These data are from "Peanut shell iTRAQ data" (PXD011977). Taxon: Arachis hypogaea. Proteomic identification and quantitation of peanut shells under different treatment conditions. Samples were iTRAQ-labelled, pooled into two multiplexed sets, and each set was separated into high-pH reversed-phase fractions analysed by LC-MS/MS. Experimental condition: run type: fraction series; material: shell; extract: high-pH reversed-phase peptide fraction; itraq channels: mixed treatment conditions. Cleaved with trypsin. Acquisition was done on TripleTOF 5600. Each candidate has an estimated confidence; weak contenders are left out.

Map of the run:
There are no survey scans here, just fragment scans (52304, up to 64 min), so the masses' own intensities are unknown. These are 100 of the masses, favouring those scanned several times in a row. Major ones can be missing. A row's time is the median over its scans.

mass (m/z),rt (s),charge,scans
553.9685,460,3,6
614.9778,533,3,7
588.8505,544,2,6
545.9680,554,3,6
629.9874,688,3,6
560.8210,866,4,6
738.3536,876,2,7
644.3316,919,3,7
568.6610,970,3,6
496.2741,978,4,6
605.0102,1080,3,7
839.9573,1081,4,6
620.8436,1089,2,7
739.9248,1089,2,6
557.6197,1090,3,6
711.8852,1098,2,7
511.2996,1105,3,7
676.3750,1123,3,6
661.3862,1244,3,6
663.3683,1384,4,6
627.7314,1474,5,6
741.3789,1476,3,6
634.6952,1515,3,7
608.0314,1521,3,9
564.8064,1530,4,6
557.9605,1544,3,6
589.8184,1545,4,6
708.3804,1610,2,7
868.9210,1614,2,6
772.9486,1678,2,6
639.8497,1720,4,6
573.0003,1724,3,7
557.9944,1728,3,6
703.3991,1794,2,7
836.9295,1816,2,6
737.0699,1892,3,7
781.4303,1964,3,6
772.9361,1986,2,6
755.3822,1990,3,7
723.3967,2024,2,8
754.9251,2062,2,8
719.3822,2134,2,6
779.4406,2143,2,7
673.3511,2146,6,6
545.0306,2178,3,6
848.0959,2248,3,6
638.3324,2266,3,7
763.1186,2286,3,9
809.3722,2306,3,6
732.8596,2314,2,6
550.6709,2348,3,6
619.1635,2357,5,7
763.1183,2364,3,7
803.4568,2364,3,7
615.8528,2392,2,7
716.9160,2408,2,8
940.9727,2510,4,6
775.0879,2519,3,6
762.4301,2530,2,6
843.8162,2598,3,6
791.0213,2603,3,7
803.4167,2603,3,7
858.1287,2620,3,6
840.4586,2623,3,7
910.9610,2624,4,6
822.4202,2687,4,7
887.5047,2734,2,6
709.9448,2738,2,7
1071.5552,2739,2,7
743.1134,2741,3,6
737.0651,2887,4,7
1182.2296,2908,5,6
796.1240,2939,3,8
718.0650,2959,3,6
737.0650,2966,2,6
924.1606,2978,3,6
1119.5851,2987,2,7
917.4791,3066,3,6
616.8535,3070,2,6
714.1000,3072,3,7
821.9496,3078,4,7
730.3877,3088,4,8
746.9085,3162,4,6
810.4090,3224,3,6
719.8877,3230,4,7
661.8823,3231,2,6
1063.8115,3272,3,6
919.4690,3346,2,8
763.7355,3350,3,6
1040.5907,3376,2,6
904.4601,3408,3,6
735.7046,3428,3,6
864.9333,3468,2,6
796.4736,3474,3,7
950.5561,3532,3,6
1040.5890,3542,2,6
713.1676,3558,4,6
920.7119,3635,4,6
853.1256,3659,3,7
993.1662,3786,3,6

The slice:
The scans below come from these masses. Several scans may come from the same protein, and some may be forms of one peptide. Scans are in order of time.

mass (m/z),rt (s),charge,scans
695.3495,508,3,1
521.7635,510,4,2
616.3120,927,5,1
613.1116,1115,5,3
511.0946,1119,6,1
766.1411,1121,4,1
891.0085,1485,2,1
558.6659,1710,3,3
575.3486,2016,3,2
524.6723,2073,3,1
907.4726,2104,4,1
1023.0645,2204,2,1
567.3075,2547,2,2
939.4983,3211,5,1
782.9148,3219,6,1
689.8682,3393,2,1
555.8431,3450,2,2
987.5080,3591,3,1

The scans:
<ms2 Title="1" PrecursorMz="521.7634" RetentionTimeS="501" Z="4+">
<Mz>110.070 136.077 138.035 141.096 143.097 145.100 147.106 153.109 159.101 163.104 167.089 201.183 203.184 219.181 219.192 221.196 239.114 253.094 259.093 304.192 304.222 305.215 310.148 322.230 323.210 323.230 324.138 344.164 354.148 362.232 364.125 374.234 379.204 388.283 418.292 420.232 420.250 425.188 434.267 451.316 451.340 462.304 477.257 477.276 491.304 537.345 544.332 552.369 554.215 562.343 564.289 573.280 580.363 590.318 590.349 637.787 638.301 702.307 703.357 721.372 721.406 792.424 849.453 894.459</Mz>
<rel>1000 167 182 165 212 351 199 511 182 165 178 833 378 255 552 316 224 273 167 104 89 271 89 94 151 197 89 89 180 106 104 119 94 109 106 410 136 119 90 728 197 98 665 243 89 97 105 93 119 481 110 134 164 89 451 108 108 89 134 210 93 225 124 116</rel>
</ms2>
Putative peptide: [iTRAQ8plex]-DGLMATHDEETEK[iTRAQ8plex] (high, 99%)
Protein: Phospholipase D (plda2, Q2HWT8)
Peaks accounted for: 110.07 imm. H; 451.32 y(1); 477.26 b(2); 562.34 a(3); 590.35 b(3); 420.23 b(1); 792.42 b(5); 721.37 b(4); 580.36 y(2); 573.28 b(8)(2+); 638.30 y(8)-17(2+); 310.15 internal ATH

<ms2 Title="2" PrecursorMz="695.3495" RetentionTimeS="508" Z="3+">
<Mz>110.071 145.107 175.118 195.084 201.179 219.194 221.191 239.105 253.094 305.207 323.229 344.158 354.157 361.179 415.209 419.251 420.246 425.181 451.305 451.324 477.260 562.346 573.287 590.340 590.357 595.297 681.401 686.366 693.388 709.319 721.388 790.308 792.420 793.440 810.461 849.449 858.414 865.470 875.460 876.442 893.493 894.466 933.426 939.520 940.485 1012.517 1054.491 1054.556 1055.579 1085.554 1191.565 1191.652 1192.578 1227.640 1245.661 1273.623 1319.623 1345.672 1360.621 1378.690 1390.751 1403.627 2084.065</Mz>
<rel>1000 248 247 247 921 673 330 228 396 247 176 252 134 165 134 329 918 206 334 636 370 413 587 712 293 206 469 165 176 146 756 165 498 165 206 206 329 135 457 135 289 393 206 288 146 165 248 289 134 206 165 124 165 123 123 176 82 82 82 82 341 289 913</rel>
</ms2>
Same neutral mass as scan 1, in a different charge state and at about the same time. Recurring here: scan 1's b(2), b(3), b(4), b(5), b(8)(2+) and y(1).
Putative peptide: [iTRAQ8plex]-DGLMATHDEETEK[iTRAQ8plex] (high, 99%)
Protein: Phospholipase D (plda2, Q2HWT8)
Peaks accounted for: 110.07 imm. H; 420.25 b(1); 721.39 b(4); 590.34 b(3); 451.32 y(1); 573.29 b(8)(2+); 792.42 b(5); 681.40 y(3); 875.46 b(6)-18; 562.35 a(3); 477.26 b(2); 1403.63 b(10); 425.18 internal ATHD; 810.46 y(4); 693.39 a(4); 1012.52 b(7)-18; 1191.57 y(7); 1192.58 y(7) isotope; 1345.67 y(9)-18

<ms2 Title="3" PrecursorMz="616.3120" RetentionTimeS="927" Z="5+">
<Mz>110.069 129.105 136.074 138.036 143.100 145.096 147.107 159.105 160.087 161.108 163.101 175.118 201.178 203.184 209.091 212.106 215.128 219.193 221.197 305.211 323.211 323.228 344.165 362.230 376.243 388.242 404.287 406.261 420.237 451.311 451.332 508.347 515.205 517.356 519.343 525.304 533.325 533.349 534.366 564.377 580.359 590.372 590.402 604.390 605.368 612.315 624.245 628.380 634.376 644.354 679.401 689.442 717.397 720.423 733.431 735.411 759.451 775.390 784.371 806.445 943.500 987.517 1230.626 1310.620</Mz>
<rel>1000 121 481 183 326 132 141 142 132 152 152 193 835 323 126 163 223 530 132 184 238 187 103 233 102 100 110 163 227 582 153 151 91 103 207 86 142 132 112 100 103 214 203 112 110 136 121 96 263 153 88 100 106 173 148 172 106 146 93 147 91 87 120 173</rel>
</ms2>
Putative peptide: [iTRAQ8plex]-TLDTAHHDDFHQPNFAGASIM[Oxidation]K[iTRAQ8plex] (fairly high, 90%)
Protein: Phospholipase D (plda2, Q2HWT8)
Peaks accounted for: 110.07 imm. H; 451.31 y(1); 634.38 b(3); 519.34 b(2); 305.21 intact tag; 1310.62 b(9); 735.41 b(4); 406.26 b(1); 806.45 b(5); 717.40 b(4)-18; 943.50 b(6)

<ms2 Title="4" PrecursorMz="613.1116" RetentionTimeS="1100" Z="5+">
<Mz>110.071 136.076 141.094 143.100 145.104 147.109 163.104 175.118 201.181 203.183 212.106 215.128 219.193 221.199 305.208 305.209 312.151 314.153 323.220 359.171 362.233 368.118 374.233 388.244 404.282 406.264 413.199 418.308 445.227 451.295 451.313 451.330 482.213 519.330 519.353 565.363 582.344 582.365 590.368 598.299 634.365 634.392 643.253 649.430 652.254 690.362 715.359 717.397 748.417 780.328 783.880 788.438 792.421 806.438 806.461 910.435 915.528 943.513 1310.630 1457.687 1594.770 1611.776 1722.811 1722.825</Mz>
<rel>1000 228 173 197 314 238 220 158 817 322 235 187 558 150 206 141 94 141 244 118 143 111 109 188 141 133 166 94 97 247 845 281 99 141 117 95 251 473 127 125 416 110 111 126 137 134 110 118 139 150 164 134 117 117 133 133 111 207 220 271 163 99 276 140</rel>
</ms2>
Compared with scan 3, this peptide measures about 16.00 Da lighter. The peaks in common include scan 3's b(1), b(2), b(3), b(5), b(6), b(9) and y(1).
Putative peptide: [iTRAQ8plex]-TLDTAHHDDFHQPNFAGASIMK[iTRAQ8plex] (high, 99%)
Protein: Phospholipase D (plda2, Q2HWT8)
Peaks accounted for: 110.07 imm. H; 451.31 y(1); 582.37 y(2); 634.37 b(3); 1722.81 b(12); 1457.69 b(10); 1310.63 b(9); 943.51 b(6); 1594.77 b(11); 788.44 b(5)-18; 406.26 b(1); 910.44 b(13)(2+); 806.46 b(5); 598.30 b(8)(2+); 359.17 internal PNF; 717.40 b(4)-18; 519.35 b(2); 368.12 internal HDD

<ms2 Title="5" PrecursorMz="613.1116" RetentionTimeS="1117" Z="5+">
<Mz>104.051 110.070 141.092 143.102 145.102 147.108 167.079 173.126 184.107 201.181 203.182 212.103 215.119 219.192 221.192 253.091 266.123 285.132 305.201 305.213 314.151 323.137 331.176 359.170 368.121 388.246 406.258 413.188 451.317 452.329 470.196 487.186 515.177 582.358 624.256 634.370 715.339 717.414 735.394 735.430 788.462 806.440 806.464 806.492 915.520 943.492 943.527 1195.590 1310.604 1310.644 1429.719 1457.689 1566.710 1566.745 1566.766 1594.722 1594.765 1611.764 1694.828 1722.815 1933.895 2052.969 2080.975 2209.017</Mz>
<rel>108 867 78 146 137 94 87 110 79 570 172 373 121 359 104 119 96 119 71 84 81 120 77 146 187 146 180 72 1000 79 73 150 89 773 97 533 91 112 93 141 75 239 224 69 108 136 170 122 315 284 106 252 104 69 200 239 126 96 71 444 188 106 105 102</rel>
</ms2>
The same precursor as scan 4 and at about the same time. Shared peaks include that scan's b(5), b(6), b(9), b(10), b(11), b(12), y(1) and y(2).
Putative peptide: [iTRAQ8plex]-TLDTAHHDDFHQPNFAGASIMK[iTRAQ8plex] (high, 99%)
Protein: Phospholipase D (plda2, Q2HWT8)
Peaks accounted for: 451.32 y(1); 110.07 imm. H; 582.36 y(2); 634.37 b(3); 1722.82 b(12); 212.10 internal PN; 1310.64 b(9); 1457.69 b(10); 806.46 b(5); 1566.77 a(11); 1933.90 b(14); 368.12 internal HDD; 406.26 b(1); 943.53 b(6); 359.17 internal PNF; 735.43 b(4); 1594.77 b(11); 1195.59 b(8); 285.13 internal FH; 253.09 internal HD; 717.41 b(4)-18; 104.05 imm. M; 915.52 a(6); 2052.97 a(15); 2080.98 b(15); 2209.02 b(17); 266.12 internal HQ; 305.21 intact tag; 184.11 internal PN-28

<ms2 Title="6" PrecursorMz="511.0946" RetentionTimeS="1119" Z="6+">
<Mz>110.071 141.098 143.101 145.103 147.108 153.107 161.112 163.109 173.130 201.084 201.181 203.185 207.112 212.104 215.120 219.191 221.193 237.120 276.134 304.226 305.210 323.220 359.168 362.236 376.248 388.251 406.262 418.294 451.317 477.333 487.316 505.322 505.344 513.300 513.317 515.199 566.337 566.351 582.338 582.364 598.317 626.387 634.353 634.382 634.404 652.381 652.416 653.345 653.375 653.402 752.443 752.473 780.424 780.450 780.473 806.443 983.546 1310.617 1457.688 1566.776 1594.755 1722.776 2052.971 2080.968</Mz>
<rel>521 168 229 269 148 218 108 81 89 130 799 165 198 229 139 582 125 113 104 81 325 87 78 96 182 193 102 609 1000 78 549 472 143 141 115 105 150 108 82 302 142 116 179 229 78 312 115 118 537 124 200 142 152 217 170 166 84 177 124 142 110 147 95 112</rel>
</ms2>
Same neutral mass as scan 4, in a different charge state and at about the same time. The peaks in common include that scan's b(1), b(5), b(9), b(10), b(11), y(1) and y(2).
Putative peptide: [iTRAQ8plex]-TLDTAHHDDFHQPNFAGASIMK[iTRAQ8plex] (fairly high, 90%)
Protein: Phospholipase D (plda2, Q2HWT8)
Peaks accounted for: 451.32 y(1); 110.07 imm. H; 305.21 intact tag; 582.36 y(2); 634.38 b(3); 1310.62 b(9); 806.44 b(5); 1457.69 b(10); 2080.97 b(15); 1594.76 b(11); 276.13 internal FAG; 406.26 b(1); 2052.97 a(15); 359.17 internal PNF

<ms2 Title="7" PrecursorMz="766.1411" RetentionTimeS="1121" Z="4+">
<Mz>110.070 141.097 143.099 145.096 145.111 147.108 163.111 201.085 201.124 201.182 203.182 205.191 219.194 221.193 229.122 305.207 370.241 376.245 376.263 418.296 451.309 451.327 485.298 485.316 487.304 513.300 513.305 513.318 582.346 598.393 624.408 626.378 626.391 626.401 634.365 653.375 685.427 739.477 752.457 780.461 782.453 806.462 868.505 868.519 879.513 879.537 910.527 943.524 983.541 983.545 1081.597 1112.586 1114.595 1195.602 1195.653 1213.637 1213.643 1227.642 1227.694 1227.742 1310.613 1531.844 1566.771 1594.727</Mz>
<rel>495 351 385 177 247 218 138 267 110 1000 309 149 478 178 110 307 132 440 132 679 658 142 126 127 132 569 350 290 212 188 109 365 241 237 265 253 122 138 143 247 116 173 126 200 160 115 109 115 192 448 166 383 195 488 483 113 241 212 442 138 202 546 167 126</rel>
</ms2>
Same neutral mass as scan 6, at another charge and at about the same time. Recurring here: that scan's b(9), b(11) and y(1).
Putative peptide: [iTRAQ8plex]-TLDTAHHDDFHQPNFAGASIMK[iTRAQ8plex] (fairly high, 90%)
Protein: Phospholipase D (plda2, Q2HWT8)
Peaks accounted for: 451.31 y(1); 110.07 imm. H; 1195.60 b(8); 305.21 intact tag; 634.37 b(3); 582.35 y(2); 1310.61 b(9); 806.46 b(5); 1594.73 b(11); 782.45 y(4); 943.52 b(6); 910.53 y(6)

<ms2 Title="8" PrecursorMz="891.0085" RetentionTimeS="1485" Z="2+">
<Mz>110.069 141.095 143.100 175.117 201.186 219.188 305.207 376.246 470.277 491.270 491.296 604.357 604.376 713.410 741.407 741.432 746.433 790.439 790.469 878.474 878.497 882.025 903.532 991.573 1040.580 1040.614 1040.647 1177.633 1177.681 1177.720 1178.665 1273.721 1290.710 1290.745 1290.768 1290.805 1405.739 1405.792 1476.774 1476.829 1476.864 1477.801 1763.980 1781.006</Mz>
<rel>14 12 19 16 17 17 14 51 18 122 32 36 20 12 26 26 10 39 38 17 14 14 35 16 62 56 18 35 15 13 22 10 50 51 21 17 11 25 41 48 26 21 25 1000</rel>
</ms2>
Putative peptide: [iTRAQ8plex]-ADLHHLGLFLQGR (high, 99%)
Protein: Protein argonaute (Ahy_A05g022602, A0A445D151)
Peaks accounted for: 1781.01 parent; 491.27 b(2); 1040.61 y(9); 1290.75 y(11); 376.25 b(1); 1290.71 b(9)-18; 790.47 y(7); 604.36 b(3); 903.53 y(8); 741.43 b(4); 1405.79 y(12); 878.47 b(5); 175.12 y(1); 991.57 b(6); 1177.68 y(10); 110.07 imm. H; 1273.72 y(11)-17

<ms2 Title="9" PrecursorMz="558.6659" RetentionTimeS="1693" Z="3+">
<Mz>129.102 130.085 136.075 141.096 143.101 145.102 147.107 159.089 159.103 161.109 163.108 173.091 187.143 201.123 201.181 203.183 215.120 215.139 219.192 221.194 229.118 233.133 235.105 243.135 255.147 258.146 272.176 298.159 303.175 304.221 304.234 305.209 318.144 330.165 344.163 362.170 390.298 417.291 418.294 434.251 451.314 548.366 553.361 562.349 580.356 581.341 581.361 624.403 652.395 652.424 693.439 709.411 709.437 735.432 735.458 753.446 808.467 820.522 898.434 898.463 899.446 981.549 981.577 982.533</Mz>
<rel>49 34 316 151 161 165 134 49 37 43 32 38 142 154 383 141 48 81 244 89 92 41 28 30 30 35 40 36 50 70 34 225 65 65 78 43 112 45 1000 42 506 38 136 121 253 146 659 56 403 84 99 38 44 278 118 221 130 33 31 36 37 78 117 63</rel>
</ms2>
Putative peptide: [iTRAQ8plex]-LYATIDLEK[iTRAQ8plex] (high, 99%)
Protein: Phospholipase D (plda2, Q2HWT8)
Peaks accounted for: 418.29 b(1); 581.36 b(2); 451.31 y(1); 652.40 b(3); 136.08 imm. Y; 735.43 b(4)-18; 580.36 y(2); 305.21 intact tag; 753.45 b(4); 201.12 internal ID-28; 187.14 internal TI-28; 553.36 a(2); 808.47 y(4); 562.35 y(2)-18; 390.30 a(1); 693.44 y(3); 229.12 internal ID; 215.14 internal TI; 981.55 b(6); 330.17 internal TID; 624.40 a(3); 173.09 internal AT; 243.14 internal LE; 235.11 internal YA

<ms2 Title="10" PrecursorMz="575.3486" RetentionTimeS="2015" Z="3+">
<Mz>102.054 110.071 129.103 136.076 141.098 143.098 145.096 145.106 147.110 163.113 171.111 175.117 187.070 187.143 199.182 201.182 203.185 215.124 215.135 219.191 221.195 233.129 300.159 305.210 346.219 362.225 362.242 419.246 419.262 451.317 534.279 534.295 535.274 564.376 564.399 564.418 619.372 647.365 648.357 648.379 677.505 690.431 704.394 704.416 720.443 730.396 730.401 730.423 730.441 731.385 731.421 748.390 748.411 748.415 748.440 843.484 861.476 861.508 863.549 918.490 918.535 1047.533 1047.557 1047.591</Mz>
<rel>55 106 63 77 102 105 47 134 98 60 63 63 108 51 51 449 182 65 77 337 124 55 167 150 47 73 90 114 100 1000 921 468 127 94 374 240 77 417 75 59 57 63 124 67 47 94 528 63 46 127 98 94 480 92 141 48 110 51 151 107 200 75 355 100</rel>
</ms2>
Putative peptide: [iTRAQ8plex]-GGDLTIGELLK[iTRAQ8plex] (fairly high, 85%); or [iTRAQ8plex]-GGDLTLGELLK[iTRAQ8plex] (very low, 15%)
Mass alone cannot separate the I and L versions.
Protein: Phospholipase D (plda2, Q2HWT8)
Peaks accounted for (top candidate): 451.32 y(1); 534.28 b(3); 730.40 b(5)-18; 647.37 b(4); 564.40 y(2); 1047.56 b(8); 918.54 b(7); 863.55 y(5); 305.21 intact tag; 187.07 internal GE; 419.26 b(2); 748.42 b(5); 619.37 a(4); 171.11 internal IG; 102.05 imm. E; 861.51 b(6); 843.48 b(6)-18

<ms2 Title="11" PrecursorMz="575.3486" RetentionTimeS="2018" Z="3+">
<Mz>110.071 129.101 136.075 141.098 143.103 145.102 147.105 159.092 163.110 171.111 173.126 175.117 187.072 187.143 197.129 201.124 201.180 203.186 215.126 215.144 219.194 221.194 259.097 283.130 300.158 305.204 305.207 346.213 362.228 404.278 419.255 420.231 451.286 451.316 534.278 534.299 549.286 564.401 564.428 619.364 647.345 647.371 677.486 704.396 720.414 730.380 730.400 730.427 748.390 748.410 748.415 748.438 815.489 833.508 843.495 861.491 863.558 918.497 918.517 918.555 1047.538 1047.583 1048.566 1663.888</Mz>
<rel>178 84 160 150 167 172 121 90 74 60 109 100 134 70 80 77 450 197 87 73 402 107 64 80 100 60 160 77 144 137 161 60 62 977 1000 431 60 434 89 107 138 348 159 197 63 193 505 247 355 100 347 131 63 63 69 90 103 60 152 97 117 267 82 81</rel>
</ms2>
Same precursor as scan 10 and at about the same time. Recurring here: scan 10's b(3), b(4), b(5), b(6), b(7), y(1), y(2) and y(5).
Putative peptide: [iTRAQ8plex]-GGDLTIGELLK[iTRAQ8plex] (fairly high, 85%); or [iTRAQ8plex]-GGDLTLGELLK[iTRAQ8plex] (very low, 15%)
Mass alone cannot separate the I and L versions.
Protein: Phospholipase D (plda2, Q2HWT8)
Peaks accounted for (top candidate): 534.28 b(3); 451.32 y(1); 730.40 b(5)-18; 564.40 y(2); 647.37 b(4); 748.42 b(5); 1047.58 b(8); 419.26 b(2); 677.49 y(3); 918.52 b(7); 362.23 b(1); 187.07 internal GE; 863.56 y(5); 300.16 internal IGE; 861.49 b(6); 843.50 b(6)-18; 720.41 a(5); 833.51 a(6); 171.11 internal IG

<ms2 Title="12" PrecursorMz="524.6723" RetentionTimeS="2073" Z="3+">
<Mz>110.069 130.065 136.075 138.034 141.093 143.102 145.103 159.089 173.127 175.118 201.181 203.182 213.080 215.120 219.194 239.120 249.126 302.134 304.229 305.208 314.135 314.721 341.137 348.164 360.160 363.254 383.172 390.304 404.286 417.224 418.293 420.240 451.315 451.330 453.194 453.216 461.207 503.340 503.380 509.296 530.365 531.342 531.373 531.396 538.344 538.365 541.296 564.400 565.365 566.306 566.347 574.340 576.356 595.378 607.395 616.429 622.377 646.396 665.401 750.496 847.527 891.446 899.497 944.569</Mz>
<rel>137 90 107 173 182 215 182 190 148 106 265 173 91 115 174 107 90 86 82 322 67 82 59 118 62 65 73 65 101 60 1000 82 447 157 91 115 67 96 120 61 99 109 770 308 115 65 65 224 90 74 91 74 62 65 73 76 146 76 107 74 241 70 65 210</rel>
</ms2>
Putative peptide: [iTRAQ8plex]-ILPPPWLK[iTRAQ8plex] (high, 99%)
Protein: Protein argonaute (Ahy_A05g022602, A0A445D151)
Peaks accounted for: 418.29 b(1); 531.37 b(2); 451.32 y(1); 305.21 intact tag; 847.53 y(4); 564.40 y(2); 944.57 y(5); 159.09 imm. W; 503.38 a(2); 390.30 a(1)

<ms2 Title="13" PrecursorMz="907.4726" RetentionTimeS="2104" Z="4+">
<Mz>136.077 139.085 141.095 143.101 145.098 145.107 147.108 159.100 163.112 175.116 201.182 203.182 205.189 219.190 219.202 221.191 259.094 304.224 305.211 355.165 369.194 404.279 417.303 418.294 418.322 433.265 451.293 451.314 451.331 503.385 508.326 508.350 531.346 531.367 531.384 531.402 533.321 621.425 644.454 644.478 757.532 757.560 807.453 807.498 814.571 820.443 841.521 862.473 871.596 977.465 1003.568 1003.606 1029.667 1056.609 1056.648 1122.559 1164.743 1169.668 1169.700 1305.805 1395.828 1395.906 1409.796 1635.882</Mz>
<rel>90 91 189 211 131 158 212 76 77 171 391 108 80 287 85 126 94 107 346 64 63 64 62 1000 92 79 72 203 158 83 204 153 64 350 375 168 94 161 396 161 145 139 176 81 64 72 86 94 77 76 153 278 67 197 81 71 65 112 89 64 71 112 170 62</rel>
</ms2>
Putative peptide: no peptide assigned
Seems to contain ions of: [iTRAQ8plex]-ILIIGGTGYIGK[iTRAQ8plex], charge 2, m/z 907.07; its peaks: 531.38 b(2); 621.43 y(3); 814.57 b(5); 871.60 b(6); 1029.67 b(8); 1305.81 b(10)

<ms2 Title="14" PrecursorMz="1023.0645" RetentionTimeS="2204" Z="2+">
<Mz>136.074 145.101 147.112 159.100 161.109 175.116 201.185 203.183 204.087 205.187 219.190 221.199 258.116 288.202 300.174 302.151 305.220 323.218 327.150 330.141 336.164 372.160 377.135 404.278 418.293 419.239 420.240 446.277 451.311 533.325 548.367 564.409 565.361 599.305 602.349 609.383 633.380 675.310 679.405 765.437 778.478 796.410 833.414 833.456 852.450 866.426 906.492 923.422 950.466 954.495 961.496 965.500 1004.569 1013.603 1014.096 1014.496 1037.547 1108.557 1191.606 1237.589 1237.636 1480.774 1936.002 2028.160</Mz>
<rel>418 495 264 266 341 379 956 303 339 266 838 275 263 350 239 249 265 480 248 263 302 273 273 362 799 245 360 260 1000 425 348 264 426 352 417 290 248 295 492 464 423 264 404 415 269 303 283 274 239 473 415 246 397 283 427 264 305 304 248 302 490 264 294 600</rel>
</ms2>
Putative peptide: [iTRAQ8plex]-LFNVVVDTEDTGK[iTRAQ8plex] (high, 99%)
Protein: Structural maintenance of chromosomes protein (Ahy_A08g040632, A0A445BZS7)
Peaks accounted for: 451.31 y(1); 418.29 b(1); 679.41 b(3); 954.50 y(6); 565.36 b(2); 778.48 b(4); 609.38 y(3); 1480.77 y(11)

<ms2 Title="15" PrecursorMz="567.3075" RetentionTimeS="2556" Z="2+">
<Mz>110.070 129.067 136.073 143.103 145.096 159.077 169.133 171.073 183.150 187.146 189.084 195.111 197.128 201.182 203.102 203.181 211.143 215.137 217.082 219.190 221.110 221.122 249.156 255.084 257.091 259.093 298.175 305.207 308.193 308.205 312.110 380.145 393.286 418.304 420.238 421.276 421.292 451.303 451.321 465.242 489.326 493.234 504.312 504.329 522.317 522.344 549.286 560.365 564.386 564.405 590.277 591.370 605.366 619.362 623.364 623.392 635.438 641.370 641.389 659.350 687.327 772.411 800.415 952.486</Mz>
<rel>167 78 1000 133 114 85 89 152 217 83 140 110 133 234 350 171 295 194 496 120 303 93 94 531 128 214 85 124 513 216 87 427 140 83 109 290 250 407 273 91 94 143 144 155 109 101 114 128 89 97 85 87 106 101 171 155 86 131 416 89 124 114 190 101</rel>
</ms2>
Putative peptide: TDYLPPILTT (high, 99%)
Protein: Phospholipase D (plda2, Q2HWT8)
Peaks accounted for: 136.07 imm. Y; 217.08 b(2); 380.15 b(3); 641.39 y(6); 203.10 y(2)-18; 221.11 y(2); 800.42 b(7); 623.36 y(6)-18; 493.23 b(4); 189.08 a(2); 687.33 b(6); 590.28 b(5)

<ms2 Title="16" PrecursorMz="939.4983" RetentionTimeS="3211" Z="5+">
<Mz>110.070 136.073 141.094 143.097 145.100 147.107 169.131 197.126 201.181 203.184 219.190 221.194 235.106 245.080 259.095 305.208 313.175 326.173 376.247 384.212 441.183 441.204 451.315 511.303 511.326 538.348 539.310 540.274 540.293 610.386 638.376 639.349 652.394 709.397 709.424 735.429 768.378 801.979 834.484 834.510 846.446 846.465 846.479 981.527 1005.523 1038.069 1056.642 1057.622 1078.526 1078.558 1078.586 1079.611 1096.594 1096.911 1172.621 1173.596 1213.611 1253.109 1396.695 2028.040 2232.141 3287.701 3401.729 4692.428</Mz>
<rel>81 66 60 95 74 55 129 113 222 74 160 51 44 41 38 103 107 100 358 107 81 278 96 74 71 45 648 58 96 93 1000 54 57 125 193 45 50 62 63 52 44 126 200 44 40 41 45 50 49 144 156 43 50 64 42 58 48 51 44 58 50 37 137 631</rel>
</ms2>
Putative peptide: [iTRAQ8plex]-AYVPVEDVLDGEEVDRWVEILDEDK[iTRAQ8plex]NPIHGNSK[iTRAQ8plex] as its M+1 isotope (high, 99%)
Protein: Phospholipase D (plda2, Q2HWT8)
Peaks accounted for: 638.38 b(3); 539.31 b(2); 4692.43 parent; 376.25 b(1); 846.48 y(5); 709.42 y(4); 1078.59 b(7); 169.13 internal VP-28; 197.13 internal VP; 326.17 internal PVE; 451.32 y(1); 610.39 a(3); 110.07 imm. H; 511.33 a(2); 801.98 y(9)(2+); 2028.04 y(30)(2+); 652.39 y(3); 834.51 b(5); 1253.11 b(19)(2+); 1096.59 y(23)(3+); 538.35 y(2); 735.43 b(4); 981.53 y(12)(2+); 1172.62 y(25)(3+); 1038.07 y(13)(2+); 3287.70 y(23)

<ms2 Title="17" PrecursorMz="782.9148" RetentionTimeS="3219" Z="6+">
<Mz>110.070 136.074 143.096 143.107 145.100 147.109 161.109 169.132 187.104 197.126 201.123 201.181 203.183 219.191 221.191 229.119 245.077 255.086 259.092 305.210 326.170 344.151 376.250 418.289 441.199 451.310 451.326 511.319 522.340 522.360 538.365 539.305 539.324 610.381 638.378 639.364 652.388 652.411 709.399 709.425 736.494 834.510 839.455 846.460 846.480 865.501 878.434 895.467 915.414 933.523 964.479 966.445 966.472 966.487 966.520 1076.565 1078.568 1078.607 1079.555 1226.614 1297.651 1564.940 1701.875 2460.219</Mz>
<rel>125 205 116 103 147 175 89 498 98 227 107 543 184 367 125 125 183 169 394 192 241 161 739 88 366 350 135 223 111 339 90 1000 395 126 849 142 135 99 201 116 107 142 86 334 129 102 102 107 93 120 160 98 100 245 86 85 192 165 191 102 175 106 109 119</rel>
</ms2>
Putative peptide: [iTRAQ8plex]-AYVPVEDVLDGEEVDRWVEILDEDK[iTRAQ8plex]NPIHGNSK[iTRAQ8plex] (fairly high, 90%)
Protein: Phospholipase D (plda2, Q2HWT8)
Peaks accounted for: 539.31 b(2); 638.38 b(3); 376.25 b(1); 441.20 internal PVED; 326.17 internal PVE; 511.32 a(2); 136.07 imm. Y; 1078.57 b(7); 834.51 b(5); 451.33 y(1); 652.39 y(3); 846.48 y(5); 610.38 a(3); 110.07 imm. H; 709.43 y(4); 1701.88 y(24)(2+)

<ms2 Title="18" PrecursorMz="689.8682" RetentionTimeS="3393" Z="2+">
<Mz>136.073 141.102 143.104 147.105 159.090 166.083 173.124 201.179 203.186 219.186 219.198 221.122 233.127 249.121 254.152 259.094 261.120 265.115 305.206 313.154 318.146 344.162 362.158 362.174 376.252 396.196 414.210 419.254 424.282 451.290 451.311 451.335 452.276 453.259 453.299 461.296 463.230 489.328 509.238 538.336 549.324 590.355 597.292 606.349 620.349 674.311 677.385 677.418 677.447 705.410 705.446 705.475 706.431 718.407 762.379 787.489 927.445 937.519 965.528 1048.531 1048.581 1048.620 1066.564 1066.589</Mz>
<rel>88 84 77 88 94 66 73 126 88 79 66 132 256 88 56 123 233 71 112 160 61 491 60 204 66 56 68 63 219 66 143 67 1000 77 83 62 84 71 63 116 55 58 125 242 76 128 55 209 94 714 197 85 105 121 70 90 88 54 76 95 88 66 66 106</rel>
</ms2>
Putative peptide: [iTRAQ8plex]-FPGVPYTFF (high, 98%)
Protein: Phospholipase D (plda2, Q2HWT8)
Peaks accounted for: 452.28 b(1); 705.41 b(4); 606.35 b(3); 424.28 a(1); 677.42 a(4); 313.15 y(2); 674.31 y(5); 1066.59 b(7); 136.07 imm. Y; 927.45 y(8); 1048.58 b(7)-18; 965.53 b(6); 414.21 y(3); 166.08 y(1); 396.20 y(3)-18; 549.32 b(2)

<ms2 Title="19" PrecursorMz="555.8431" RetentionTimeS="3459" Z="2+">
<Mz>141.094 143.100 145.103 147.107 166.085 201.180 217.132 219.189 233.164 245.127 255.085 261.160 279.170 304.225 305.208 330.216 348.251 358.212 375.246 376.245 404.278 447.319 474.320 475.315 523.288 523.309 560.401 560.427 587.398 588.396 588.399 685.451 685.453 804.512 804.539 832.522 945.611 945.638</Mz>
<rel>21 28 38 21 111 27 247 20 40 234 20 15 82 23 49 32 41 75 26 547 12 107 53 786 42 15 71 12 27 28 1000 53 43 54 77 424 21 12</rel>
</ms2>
Putative peptide: [iTRAQ8plex]-AVIPFIF (high, 99%)
Protein: Steroid 5-alpha-reductase (DS421_19g662210, A0A6B9VCW3)
Peaks accounted for: 588.40 b(3); 475.32 b(2); 376.25 b(1); 832.52 b(5); 217.13 internal PF-28; 245.13 internal PF; 166.09 y(1); 447.32 a(2); 279.17 y(2); 358.21 internal IPF; 560.40 a(3); 305.21 intact tag; 685.45 b(4); 523.29 y(4); 348.25 a(1); 945.61 b(6); 261.16 y(2)-18

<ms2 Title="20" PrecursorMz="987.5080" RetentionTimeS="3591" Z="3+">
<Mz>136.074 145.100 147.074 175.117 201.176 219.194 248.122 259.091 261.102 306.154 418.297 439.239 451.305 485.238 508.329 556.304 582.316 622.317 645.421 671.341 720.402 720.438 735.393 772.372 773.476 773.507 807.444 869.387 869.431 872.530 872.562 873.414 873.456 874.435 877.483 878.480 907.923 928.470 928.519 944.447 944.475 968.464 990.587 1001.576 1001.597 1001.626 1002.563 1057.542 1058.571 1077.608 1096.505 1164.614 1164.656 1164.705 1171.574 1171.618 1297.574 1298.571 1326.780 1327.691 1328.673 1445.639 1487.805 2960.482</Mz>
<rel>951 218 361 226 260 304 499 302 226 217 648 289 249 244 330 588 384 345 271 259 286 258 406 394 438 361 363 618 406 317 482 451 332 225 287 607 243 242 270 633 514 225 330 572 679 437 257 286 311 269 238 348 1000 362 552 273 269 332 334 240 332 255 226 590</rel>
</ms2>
Putative peptide: [iTRAQ8plex]-ILNQVEYYFSDLNLATTDHLMR (high, 99%)
Protein: HTH La-type RNA-binding domain-containing protein (Ahy_B06g081673, A0A444YLL4)
Peaks accounted for: 1164.66 b(7); 136.07 imm. Y; 1001.60 b(6); 418.30 b(1); 556.30 y(4); 1171.57 y(10); 944.48 y(8); 872.56 b(5); 873.41 y(7); 773.48 b(4); 772.37 y(6); 1057.54 y(9); 645.42 b(3); 671.34 y(5); 175.12 y(1); 306.15 y(2)

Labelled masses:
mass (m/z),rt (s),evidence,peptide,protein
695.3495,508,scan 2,[iTRAQ8plex]-DGLMATHDEETEK[iTRAQ8plex],plda2
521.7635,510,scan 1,[iTRAQ8plex]-DGLMATHDEETEK[iTRAQ8plex],plda2
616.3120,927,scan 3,[iTRAQ8plex]-TLDTAHHDDFHQPNFAGASIM[Oxidation]K[iTRAQ8plex],plda2
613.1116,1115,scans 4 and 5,[iTRAQ8plex]-TLDTAHHDDFHQPNFAGASIMK[iTRAQ8plex],plda2
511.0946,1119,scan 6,[iTRAQ8plex]-TLDTAHHDDFHQPNFAGASIMK[iTRAQ8plex],plda2
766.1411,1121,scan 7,[iTRAQ8plex]-TLDTAHHDDFHQPNFAGASIMK[iTRAQ8plex],plda2
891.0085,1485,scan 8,[iTRAQ8plex]-ADLHHLGLFLQGR,Protein argonaute (A0A445D151)
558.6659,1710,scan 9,[iTRAQ8plex]-LYATIDLEK[iTRAQ8plex],plda2
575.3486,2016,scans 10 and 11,[iTRAQ8plex]-GGDLTIGELLK[iTRAQ8plex],plda2
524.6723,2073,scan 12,[iTRAQ8plex]-ILPPPWLK[iTRAQ8plex],Protein argonaute (A0A445D151)
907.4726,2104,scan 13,unlabelled,-
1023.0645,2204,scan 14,[iTRAQ8plex]-LFNVVVDTEDTGK[iTRAQ8plex],Structural maintenance of chromosomes protein (A0A445BZS7)
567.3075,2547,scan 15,TDYLPPILTT,plda2
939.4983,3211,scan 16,[iTRAQ8plex]-AYVPVEDVLDGEEVDRWVEILDEDK[iTRAQ8plex]NPIHGNSK[iTRAQ8plex] as its M+1 isotope,plda2
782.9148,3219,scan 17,[iTRAQ8plex]-AYVPVEDVLDGEEVDRWVEILDEDK[iTRAQ8plex]NPIHGNSK[iTRAQ8plex],plda2
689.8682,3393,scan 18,[iTRAQ8plex]-FPGVPYTFF,plda2
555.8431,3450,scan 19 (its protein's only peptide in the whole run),[iTRAQ8plex]-AVIPFIF,Steroid 5-alpha-reductase (A0A6B9VCW3) (rests on one peptide)
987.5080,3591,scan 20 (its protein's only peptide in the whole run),[iTRAQ8plex]-ILNQVEYYFSDLNLATTDHLMR,HTH La-type RNA-binding domain-containing protein (A0A444YLL4) (rests on one peptide)

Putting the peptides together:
- Scans 1, 2, 3, 4, 5, 6, 7, 9, 10, 11, 15, 16, 17 and 18: 7 peptides of Phospholipase D (plda2, Q2HWT8). These scans cover residues 48-56, 107-139, 164-172, 247-257, 283-295, 374-395 and 798-807 of its 807 residues.
- Scans 8 and 12: 2 peptides of Protein argonaute (Ahy_A05g022602, A0A445D151). These scans cover residues 307-319 and 575-582 of its 1057 residues.